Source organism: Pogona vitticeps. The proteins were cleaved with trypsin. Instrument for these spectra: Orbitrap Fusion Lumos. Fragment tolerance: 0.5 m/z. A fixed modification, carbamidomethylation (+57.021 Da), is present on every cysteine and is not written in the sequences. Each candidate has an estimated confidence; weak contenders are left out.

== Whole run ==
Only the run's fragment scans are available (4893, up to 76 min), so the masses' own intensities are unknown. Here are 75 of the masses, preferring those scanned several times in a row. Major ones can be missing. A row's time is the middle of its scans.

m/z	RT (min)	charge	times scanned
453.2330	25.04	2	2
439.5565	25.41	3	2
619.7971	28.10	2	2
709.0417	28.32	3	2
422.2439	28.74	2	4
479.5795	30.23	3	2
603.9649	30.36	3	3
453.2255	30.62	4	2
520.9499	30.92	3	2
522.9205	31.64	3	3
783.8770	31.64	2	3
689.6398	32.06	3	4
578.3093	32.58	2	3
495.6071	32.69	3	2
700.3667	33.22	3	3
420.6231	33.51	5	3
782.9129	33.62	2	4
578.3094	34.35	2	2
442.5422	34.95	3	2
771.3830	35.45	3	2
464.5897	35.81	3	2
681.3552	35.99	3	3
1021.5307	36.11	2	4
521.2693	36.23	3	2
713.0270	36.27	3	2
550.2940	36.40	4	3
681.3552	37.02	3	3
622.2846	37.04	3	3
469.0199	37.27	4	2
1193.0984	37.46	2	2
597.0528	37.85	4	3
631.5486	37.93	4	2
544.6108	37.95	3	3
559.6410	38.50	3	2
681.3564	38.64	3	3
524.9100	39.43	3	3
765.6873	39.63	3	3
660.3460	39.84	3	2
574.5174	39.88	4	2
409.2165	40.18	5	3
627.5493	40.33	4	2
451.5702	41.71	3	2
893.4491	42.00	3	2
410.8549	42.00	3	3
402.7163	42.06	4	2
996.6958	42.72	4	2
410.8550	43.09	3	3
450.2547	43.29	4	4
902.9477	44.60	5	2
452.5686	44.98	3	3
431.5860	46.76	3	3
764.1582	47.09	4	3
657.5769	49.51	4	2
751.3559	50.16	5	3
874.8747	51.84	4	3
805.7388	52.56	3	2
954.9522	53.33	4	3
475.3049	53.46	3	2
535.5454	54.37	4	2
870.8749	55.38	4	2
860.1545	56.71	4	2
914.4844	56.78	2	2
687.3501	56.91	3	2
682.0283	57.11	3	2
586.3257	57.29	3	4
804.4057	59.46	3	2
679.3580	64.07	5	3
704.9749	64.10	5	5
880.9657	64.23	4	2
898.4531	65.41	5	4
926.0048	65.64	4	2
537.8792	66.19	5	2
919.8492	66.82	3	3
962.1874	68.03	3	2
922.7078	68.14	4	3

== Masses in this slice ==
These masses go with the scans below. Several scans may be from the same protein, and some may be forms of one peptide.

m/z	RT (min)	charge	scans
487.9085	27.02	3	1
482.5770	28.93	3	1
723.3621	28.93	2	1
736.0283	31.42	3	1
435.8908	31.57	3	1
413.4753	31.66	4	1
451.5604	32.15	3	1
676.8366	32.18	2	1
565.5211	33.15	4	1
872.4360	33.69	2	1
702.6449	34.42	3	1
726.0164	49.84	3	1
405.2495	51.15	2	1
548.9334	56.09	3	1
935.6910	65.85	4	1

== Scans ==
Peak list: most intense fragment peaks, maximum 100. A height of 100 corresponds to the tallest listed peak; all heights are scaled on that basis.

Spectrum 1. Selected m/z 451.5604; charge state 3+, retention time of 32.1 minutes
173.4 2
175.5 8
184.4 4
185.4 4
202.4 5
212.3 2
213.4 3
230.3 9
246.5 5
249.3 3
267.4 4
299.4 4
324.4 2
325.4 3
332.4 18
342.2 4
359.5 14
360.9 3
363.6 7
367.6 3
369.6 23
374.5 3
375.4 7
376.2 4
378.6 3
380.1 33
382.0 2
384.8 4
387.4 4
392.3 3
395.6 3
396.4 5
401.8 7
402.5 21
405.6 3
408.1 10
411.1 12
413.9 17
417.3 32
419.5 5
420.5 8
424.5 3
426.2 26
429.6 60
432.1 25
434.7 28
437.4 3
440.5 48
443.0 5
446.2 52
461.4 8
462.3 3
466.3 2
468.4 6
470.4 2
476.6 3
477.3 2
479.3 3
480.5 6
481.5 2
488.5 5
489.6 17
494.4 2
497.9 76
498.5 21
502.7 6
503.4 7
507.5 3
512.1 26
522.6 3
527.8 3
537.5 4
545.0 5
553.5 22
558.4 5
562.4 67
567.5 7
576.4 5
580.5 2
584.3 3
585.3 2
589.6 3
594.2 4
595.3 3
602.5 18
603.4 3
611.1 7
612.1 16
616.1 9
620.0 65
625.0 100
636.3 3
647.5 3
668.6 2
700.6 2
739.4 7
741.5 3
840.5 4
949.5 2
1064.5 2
Top hit: NDEHVRNELAR - very strong, 99%
Source protein: Rho-related GTP-binding protein RhoB (RHOB, A0A6J0SU84)
Peak assignments:
m/z 175.5: y1
m/z 230.3: b2
m/z 246.5: y2
m/z 332.4: b8+++ or y8+++
m/z 359.5: y3
m/z 380.1: y6++
m/z 413.9: y10+++
m/z 429.6: y7++
m/z 488.5: y4
m/z 497.9: b8++ or y8++
m/z 553.5: y9-H2O++
m/z 562.4: y9++
m/z 602.5: y5
m/z 603.4: y5 iso1
m/z 620.0: y10++

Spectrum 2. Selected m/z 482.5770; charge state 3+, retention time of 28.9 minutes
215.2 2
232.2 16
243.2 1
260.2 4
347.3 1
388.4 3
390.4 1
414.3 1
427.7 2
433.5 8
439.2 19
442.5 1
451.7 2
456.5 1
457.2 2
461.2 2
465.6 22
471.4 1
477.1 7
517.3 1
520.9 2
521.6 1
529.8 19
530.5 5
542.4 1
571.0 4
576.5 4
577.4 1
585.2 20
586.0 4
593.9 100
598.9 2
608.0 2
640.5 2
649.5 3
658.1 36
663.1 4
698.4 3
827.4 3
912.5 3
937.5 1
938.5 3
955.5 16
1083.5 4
Top hit: MKQEPVRTEDGR - very strong, 99%
Source protein: Rho-related GTP-binding protein RhoB (RHOB, A0A6J0SU84)
Peak assignments:
m/z 232.2: y2
m/z 260.2: b2
m/z 388.4: b3
m/z 439.2: y11+++
m/z 465.6: y8++
m/z 520.9: y9-H2O++
m/z 529.8: y9++
m/z 585.2: y10-H2O++ or y10-NH3++
m/z 593.9: y10++
m/z 608.0: b10++
m/z 658.1: y11++
m/z 912.5: y8-NH3

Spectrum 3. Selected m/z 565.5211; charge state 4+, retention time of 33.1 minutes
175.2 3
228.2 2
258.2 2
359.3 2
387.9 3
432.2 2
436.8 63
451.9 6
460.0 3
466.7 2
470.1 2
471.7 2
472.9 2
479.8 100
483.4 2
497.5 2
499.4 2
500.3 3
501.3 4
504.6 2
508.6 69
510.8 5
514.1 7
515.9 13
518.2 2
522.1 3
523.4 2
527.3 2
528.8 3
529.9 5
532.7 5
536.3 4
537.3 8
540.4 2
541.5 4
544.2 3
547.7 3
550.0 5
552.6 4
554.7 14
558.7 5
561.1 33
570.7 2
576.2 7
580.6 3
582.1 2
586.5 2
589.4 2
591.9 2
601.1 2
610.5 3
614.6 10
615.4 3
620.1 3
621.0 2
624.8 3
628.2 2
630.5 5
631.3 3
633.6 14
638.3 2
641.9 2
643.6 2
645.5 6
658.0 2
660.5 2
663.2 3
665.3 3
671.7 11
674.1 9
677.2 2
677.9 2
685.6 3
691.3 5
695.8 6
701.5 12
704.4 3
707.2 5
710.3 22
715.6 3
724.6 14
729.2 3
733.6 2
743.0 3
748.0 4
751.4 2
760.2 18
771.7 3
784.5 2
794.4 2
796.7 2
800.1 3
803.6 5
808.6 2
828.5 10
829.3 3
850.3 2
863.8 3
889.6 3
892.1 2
Top hit: not identified

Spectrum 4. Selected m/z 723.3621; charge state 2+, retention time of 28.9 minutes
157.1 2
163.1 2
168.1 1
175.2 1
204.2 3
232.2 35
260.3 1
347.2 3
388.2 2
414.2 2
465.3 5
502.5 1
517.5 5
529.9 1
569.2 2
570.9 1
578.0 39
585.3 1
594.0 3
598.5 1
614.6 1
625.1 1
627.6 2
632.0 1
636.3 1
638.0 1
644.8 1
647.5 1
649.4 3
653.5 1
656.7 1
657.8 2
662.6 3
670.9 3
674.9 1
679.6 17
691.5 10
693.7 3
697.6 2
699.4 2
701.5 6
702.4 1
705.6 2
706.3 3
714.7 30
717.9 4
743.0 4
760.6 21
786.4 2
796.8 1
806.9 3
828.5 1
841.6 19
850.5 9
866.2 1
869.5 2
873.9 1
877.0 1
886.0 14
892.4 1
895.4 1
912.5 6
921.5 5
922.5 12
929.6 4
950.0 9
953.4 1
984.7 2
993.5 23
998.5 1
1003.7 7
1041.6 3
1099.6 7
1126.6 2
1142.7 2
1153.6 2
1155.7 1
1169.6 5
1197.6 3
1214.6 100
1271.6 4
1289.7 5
Same neutral mass as scan 2, at another charge and at about the same time. Shared peaks include scan 2's y8++, y10++ and y11++.
Top hit: MKQEPVRTEDGR - very strong, 99%
Source protein: Rho-related GTP-binding protein RhoB (RHOB, A0A6J0SU84)
Peak assignments:
m/z 157.1: y1-H2O
m/z 232.2: y2 or a2
m/z 347.2: y3
m/z 465.3: y8++
m/z 594.0: y10++
m/z 657.8: y11++
m/z 714.7: p-H2O++
m/z 912.5: y8-NH3
m/z 929.6: y8
m/z 1041.6: y9-NH3
m/z 1099.6: b9
m/z 1169.6: y10-NH3
m/z 1197.6: b10-NH3
m/z 1214.6: b10
m/z 1271.6: b11

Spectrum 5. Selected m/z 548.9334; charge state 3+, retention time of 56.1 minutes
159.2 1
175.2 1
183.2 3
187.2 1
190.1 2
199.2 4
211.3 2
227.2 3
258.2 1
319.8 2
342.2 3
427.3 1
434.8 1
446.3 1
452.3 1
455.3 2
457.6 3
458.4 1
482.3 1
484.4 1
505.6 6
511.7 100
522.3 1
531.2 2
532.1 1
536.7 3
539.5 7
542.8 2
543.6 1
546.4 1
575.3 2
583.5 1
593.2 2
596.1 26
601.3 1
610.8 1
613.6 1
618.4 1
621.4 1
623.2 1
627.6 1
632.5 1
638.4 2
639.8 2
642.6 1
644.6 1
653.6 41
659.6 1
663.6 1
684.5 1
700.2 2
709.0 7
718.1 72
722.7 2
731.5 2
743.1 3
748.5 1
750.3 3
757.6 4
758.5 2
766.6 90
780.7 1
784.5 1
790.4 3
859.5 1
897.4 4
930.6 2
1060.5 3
Top hit: LPEDLYFERCFR - very strong, 99%
Source protein: Cytochrome b-c1 complex subunit 7 (UQCRB, A0ABM5GC73)
Peak assignments:
m/z 183.2: a2
m/z 319.8: y4++
m/z 455.3: b4
m/z 457.6: y6++
m/z 511.7: y11+++
m/z 539.5: y7++
m/z 596.1: y8++
m/z 653.6: y9++
m/z 709.0: y10-H2O++
m/z 718.1: y10++
m/z 750.3: y5-NH3
m/z 766.6: y11++
m/z 897.4: y6-NH3
m/z 1060.5: y7-NH3

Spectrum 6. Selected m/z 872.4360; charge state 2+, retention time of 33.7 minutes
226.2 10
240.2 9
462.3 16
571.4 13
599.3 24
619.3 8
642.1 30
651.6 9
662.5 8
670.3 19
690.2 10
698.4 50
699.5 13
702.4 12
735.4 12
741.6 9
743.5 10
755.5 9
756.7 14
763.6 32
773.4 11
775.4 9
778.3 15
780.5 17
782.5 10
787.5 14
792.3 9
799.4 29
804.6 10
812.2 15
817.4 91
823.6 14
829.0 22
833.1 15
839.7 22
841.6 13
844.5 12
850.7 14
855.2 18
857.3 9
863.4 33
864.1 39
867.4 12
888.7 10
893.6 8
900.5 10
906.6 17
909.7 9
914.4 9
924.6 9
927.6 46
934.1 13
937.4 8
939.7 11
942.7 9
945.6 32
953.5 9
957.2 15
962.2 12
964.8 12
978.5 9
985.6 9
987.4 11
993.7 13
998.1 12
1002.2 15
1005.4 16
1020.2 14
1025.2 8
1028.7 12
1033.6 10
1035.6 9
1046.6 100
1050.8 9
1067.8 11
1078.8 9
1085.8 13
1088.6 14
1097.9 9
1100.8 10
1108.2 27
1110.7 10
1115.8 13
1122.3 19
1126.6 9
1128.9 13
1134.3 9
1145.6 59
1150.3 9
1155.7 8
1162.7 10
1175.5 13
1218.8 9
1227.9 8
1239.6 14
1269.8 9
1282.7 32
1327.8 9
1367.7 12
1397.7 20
Top hit: SMKDHVTKPTAMGQGR - very strong, 99%
Source protein: Protein FAM131B isoform X1 (FAM131B, A0ABM5FR88)
Peak assignments:
m/z 462.3: b4
m/z 571.4: a5
m/z 599.3: b5
m/z 619.3: y6
m/z 642.1: y12++
m/z 698.4: b6
m/z 763.6: y14++
m/z 799.4: b7
m/z 817.4: y8
m/z 829.0: y15++
m/z 863.4: p-H2O++
m/z 927.6: b8
m/z 945.6: y9
m/z 1046.6: y10
m/z 1145.6: y11
m/z 1282.7: y12
m/z 1367.7: b13-NH3
m/z 1397.7: y13

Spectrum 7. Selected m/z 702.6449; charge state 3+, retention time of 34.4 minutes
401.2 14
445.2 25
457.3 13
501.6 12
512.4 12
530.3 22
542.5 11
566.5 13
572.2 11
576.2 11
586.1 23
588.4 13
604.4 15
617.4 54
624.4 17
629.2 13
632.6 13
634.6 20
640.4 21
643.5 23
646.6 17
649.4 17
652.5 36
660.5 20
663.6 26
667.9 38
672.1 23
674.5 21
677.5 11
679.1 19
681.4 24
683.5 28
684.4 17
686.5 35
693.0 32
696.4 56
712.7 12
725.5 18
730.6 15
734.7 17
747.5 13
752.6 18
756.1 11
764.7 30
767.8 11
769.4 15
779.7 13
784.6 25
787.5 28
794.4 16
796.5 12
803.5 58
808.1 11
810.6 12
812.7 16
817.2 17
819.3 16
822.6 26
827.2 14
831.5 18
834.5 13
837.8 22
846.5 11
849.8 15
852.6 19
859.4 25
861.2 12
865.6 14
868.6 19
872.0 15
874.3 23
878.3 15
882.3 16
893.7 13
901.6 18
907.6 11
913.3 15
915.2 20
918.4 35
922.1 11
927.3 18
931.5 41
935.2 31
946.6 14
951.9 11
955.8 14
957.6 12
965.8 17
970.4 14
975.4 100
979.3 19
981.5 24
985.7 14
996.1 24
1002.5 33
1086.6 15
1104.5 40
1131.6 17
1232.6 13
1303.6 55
Top hit: SKNDPSASSGAEGDVSSEREP - very strong, 99%
Source protein: D-aminoacyl-tRNA deacylase (DTD1, A0A6J0TF95)
Peak assignments:
m/z 401.2: y3
m/z 445.2: b4
m/z 530.3: y4
m/z 566.5: b12++
m/z 588.4: y11++
m/z 617.4: y5
m/z 629.2: b6
m/z 652.5: b14++
m/z 660.5: y13++
m/z 693.0: b15-H2O++
m/z 769.4: b8-H2O
m/z 787.5: b8
m/z 803.5: y7
m/z 831.5: y17++
m/z 918.4: y8
m/z 931.5: b10 or b19++
m/z 975.4: y9
m/z 996.1: b20++
m/z 1002.5: b11
m/z 1104.5: y10
m/z 1131.6: b12
m/z 1232.6: y12
m/z 1303.6: b14

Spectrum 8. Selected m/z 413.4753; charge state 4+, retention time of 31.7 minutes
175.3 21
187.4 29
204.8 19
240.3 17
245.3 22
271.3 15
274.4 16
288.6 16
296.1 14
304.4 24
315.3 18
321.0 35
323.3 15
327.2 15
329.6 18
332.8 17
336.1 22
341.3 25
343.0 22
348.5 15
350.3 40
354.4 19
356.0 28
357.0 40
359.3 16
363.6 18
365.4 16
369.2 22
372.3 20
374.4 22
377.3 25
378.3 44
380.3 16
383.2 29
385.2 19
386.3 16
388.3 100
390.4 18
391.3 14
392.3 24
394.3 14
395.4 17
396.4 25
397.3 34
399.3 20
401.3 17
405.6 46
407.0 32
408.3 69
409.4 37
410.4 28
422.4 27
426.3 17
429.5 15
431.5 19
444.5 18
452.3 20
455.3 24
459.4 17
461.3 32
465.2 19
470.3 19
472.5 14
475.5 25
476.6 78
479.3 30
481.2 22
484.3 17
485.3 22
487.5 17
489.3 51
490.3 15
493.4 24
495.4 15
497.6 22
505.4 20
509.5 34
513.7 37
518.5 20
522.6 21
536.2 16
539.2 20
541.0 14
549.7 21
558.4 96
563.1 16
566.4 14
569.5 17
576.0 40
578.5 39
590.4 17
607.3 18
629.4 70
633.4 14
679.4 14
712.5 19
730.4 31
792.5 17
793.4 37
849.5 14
Top hit: NRHAQGEKTAGINVR - very strong, 99%
Source protein: T-complex protein 1 subunit delta (CCT4, A0A6J0TJ35)
Peak assignments:
m/z 240.3: b4++
m/z 271.3: b2
m/z 332.8: b6++
m/z 380.3: a3
m/z 388.3: y3
m/z 397.3: b7++
m/z 408.3: b3
m/z 479.3: b4
m/z 558.4: y5
m/z 576.0: b11++
m/z 607.3: b5
m/z 629.4: y6
m/z 730.4: y7
m/z 793.4: b7

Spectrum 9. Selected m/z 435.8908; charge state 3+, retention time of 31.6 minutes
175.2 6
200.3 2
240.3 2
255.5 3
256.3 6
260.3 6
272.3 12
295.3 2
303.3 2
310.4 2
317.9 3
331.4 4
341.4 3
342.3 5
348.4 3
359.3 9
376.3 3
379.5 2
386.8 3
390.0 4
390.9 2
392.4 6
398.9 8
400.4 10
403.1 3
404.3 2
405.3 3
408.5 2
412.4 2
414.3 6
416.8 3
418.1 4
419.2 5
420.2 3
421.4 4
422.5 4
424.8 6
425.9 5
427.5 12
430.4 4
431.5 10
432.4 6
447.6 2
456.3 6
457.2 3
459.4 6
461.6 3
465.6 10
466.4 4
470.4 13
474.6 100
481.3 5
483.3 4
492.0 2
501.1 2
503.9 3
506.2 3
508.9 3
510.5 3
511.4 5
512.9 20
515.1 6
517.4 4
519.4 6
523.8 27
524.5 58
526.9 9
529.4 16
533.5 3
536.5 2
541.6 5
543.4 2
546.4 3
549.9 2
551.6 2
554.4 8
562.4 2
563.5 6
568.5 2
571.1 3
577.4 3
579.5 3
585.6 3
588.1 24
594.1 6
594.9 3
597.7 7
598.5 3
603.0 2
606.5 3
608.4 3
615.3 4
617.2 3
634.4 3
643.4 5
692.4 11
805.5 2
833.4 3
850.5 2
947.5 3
Top hit: MKVPSESSRER - very strong, 99%
Source protein: D-aminoacyl-tRNA deacylase (DTD1, A0A6J0TF95)
Peak assignments:
m/z 175.2: y1
m/z 260.3: b2
m/z 272.3: b5++
m/z 359.3: b3
m/z 456.3: b4
m/z 474.6: y8++
m/z 523.8: y9++
m/z 529.4: y4-H2O
m/z 543.4: b5
m/z 588.1: y10++
m/z 634.4: y5
m/z 850.5: y7
m/z 947.5: y8

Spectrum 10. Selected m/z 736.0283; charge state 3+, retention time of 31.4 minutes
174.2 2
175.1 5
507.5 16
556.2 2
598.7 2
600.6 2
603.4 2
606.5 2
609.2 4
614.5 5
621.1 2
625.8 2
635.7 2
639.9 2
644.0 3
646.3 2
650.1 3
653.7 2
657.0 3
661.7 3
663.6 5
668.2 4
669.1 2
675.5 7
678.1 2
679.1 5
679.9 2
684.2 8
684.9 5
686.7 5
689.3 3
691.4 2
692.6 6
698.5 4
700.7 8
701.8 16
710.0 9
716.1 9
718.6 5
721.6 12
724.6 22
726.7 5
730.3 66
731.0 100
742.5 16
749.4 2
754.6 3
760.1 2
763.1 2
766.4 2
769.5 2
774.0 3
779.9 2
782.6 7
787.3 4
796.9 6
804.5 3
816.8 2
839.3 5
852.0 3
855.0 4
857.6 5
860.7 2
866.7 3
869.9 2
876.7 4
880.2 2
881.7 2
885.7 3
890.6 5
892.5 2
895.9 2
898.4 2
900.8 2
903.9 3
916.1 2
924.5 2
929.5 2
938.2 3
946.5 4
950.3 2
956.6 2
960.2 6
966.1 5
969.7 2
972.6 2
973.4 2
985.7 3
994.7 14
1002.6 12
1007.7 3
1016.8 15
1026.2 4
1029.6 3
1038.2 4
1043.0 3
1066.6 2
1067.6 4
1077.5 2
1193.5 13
Top hit: NSGGGNRGSYQDRDKPTQIR - very strong, 99%
Source protein: T-complex protein 1 subunit delta (CCT4, A0A6J0TJ35)
Peak assignments:
m/z 175.1: y1
m/z 507.5: y8++
m/z 614.5: y5
m/z 675.5: b13++
m/z 701.8: y11-H2O++ or y11-NH3++
m/z 724.6: y6-H2O or b14-NH3++
m/z 730.3: p-H2O+++
m/z 742.5: y6
m/z 782.6: y13++
m/z 787.3: b9
m/z 796.9: b15++
m/z 857.6: y7
m/z 1016.8: b19++
m/z 1193.5: b12

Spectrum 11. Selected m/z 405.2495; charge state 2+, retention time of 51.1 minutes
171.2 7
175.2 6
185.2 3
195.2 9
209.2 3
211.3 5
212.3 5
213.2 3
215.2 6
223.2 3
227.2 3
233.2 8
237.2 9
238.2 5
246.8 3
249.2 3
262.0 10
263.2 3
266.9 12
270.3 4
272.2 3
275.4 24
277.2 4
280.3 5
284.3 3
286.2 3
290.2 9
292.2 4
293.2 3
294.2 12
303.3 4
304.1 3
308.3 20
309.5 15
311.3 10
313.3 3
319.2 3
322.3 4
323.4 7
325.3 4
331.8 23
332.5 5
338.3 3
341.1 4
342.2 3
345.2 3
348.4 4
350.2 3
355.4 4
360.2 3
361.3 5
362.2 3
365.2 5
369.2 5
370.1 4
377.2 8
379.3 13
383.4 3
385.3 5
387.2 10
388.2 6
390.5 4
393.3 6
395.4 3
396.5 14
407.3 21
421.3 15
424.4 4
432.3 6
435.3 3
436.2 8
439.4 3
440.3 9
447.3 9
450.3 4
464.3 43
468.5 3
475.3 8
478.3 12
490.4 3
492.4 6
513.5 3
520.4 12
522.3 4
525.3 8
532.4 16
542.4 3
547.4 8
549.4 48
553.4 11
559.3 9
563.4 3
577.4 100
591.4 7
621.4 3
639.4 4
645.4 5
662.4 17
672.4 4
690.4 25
Top hit: FALALFK - weak, 60%
Source protein: TBC1 domain family member 2B isoform X1 (TBC1D2B, A0ABM5EXG6), if the peptide is right
Peak assignments:
m/z 277.2: y2-NH3
m/z 294.2: y2
m/z 331.8: y6++
m/z 396.5: p-H2O++
m/z 407.3: y3
m/z 478.3: y4
m/z 591.4: y5
m/z 662.4: y6

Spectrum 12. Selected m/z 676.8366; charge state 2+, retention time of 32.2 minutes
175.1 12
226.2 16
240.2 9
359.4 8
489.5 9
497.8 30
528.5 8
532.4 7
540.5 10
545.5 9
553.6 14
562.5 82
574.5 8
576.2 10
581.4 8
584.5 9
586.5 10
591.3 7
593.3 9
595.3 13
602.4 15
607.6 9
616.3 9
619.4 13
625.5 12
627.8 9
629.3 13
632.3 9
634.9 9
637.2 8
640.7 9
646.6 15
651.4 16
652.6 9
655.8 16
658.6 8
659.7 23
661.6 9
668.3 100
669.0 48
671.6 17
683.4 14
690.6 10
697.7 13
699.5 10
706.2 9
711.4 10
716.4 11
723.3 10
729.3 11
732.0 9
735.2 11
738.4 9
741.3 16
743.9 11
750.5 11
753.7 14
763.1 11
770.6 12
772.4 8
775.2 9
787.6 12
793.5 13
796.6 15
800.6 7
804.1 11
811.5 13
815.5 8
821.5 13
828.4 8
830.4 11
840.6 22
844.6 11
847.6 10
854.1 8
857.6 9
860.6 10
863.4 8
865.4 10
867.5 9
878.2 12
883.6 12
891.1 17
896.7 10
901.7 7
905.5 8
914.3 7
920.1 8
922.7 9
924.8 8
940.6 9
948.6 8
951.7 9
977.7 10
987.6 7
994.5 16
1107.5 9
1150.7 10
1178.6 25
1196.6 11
Same neutral mass as scan 1, in a different charge state and at about the same time. Shared peaks include scan 1's y1, y3, y5 and y9++.
Top hit: NDEHVRNELAR - very strong, 99%
Source protein: Rho-related GTP-binding protein RhoB (RHOB, A0A6J0SU84)
Peak assignments:
m/z 175.1: y1
m/z 359.4: y3
m/z 497.8: y8++ or b8++
m/z 562.5: y9++
m/z 595.3: b5
m/z 602.4: y5
m/z 668.3: p-H2O++
m/z 857.6: y7
m/z 865.4: b7
m/z 994.5: b8
m/z 1107.5: b9
m/z 1178.6: b10

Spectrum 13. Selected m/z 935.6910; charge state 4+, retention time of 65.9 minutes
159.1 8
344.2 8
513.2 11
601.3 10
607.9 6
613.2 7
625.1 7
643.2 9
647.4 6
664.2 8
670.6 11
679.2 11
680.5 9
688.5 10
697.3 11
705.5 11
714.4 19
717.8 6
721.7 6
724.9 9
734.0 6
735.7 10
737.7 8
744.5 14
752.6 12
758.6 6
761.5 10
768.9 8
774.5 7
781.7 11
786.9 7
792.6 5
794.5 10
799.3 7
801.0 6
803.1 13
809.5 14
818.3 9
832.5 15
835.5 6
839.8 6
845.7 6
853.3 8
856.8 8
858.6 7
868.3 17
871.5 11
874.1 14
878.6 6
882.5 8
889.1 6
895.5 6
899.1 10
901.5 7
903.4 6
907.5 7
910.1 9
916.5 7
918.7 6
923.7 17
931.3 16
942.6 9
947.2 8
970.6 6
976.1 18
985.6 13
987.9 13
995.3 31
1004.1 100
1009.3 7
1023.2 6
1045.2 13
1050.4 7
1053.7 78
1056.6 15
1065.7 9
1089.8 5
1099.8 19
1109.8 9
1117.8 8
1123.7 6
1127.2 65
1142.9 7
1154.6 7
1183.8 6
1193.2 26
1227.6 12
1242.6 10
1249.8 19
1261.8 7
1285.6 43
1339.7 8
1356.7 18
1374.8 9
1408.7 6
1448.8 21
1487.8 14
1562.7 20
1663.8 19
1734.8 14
Top hit: ITKEEILDNWNMFVGSQATNYGEDLTKEHDEL - very strong, 99%
Source protein: Reticulocalbin-3 (RCN3, A0A6J0TQ85)
Peak assignments:
m/z 159.1: immonium W
m/z 513.2: y4
m/z 601.3: b5
m/z 679.2: b11++
m/z 714.4: b6
m/z 724.9: y12++
m/z 744.5: b12++
m/z 809.5: b7-H2O
m/z 818.3: b13++
m/z 832.5: y14++
m/z 871.5: y7
m/z 942.6: b8
m/z 1004.1: y18++
m/z 1053.7: y19++
m/z 1056.6: b9
m/z 1089.8: b19++
m/z 1127.2: y20++
m/z 1242.6: b10
m/z 1249.8: y22++
m/z 1285.6: y11
m/z 1339.7: b11-NH3
m/z 1356.7: b11
m/z 1448.8: y12
m/z 1487.8: b12
m/z 1562.7: y13
m/z 1663.8: y14
m/z 1734.8: y15

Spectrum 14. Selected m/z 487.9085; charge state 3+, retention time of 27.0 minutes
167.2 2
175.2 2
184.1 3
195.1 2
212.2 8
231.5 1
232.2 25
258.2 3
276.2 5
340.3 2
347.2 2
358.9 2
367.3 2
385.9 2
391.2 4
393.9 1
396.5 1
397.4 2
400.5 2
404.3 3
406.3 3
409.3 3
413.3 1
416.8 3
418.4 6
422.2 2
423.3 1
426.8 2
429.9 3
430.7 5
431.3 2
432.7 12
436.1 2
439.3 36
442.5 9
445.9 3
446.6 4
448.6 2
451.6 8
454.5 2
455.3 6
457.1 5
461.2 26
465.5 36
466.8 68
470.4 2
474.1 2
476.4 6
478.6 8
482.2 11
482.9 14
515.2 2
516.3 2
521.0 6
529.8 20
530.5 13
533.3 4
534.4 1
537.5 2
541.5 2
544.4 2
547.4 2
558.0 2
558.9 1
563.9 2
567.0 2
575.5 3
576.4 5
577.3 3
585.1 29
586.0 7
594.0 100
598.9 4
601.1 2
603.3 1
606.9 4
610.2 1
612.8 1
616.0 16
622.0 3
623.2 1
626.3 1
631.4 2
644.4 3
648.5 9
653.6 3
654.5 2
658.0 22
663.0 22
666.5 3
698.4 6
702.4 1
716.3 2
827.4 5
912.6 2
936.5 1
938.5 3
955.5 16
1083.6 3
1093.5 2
Relative to scan 4, the neutral mass is about 15.99 Da heavier. The peaks in common include scan 4's y8++, y10++ and y11++.
Top hit: M(ox)KQEPVRTEDGR - very strong, 99%
Source protein: Rho-related GTP-binding protein RhoB (RHOB, A0A6J0SU84)
Peak assignments:
m/z 175.2: y1
m/z 232.2: y2
m/z 276.2: b2
m/z 367.3: y6++
m/z 404.3: b3
m/z 416.8: y7++
m/z 439.3: y11+++
m/z 465.5: y8++
m/z 482.2: p-H2O+++
m/z 529.8: y9++
m/z 533.3: b4
m/z 534.4: b4 iso1
m/z 585.1: y10-H2O++ or y10-NH3++
m/z 594.0: y10++
m/z 616.0: b10++
m/z 644.4: b11++
m/z 658.0: y11++

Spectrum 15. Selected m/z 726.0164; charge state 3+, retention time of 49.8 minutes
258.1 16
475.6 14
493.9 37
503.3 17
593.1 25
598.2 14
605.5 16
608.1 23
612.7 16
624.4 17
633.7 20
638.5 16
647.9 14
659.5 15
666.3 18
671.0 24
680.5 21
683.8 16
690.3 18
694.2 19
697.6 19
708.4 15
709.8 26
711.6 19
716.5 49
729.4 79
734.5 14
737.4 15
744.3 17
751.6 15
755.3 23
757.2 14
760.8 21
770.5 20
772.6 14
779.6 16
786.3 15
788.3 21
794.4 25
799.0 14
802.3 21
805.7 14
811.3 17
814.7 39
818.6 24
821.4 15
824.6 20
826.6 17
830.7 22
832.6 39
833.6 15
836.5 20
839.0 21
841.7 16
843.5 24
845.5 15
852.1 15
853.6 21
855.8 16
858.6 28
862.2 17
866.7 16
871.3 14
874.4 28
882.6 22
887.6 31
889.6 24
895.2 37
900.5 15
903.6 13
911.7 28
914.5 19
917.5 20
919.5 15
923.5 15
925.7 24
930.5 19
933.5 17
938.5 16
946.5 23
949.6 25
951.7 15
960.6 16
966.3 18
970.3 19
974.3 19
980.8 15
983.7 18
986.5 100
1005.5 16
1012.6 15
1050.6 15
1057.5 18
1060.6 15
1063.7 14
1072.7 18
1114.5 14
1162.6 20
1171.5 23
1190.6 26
Top hit: MIKMEPQFGGAPCPETVQR - very strong, 99%
Source protein: Spondin-1 (SPON1, A0A6J0TWF2)
Peak assignments:
m/z 493.9: y8++
m/z 503.3: y4
m/z 729.4: y6
m/z 772.6: y14++
m/z 858.6: b7
m/z 887.6: b16++
m/z 889.6: y7
m/z 986.5: y8
m/z 1005.5: b8
m/z 1057.5: y9
m/z 1114.5: y10
m/z 1171.5: y11
m/z 1190.6: b11

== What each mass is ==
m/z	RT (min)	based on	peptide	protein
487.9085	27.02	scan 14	M(ox)KQEPVRTEDGR	RHOB
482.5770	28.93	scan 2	MKQEPVRTEDGR	RHOB
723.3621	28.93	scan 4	MKQEPVRTEDGR	RHOB
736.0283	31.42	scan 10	NSGGGNRGSYQDRDKPTQIR	CCT4
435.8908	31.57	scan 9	MKVPSESSRER	DTD1
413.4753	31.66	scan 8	NRHAQGEKTAGINVR	CCT4
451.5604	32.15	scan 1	NDEHVRNELAR	RHOB
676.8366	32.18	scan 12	NDEHVRNELAR	RHOB
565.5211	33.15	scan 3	unlabelled	-
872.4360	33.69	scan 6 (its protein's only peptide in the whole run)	SMKDHVTKPTAMGQGR	FAM131B (rests on one peptide)
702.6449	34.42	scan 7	SKNDPSASSGAEGDVSSEREP	DTD1
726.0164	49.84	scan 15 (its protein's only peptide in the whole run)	MIKMEPQFGGAPCPETVQR	SPON1 (rests on one peptide)
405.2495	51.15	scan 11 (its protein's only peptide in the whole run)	FALALFK (uncertain)	TBC1D2B, if the peptide is right (rests on one peptide)
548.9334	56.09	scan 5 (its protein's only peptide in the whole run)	LPEDLYFERCFR	UQCRB (rests on one peptide)
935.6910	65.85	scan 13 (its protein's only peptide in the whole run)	ITKEEILDNWNMFVGSQATNYGEDLTKEHDEL	RCN3 (rests on one peptide)

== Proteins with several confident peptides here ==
- Scans 1, 2, 4, 12 and 14: 2 peptides of Rho-related GTP-binding protein RhoB (RHOB, A0A6J0SU84). These scans cover residues 123-145 of its 196 residues.
- Scans 7 and 9: 2 peptides of D-aminoacyl-tRNA deacylase (DTD1, A0A6J0TF95). These scans cover residues 172-182 and 187-207 of its 207 residues.
- Scans 8 and 10: 2 peptides of T-complex protein 1 subunit delta (CCT4, A0A6J0TJ35). These scans cover residues 131-150 and 598-612 of its 655 residues.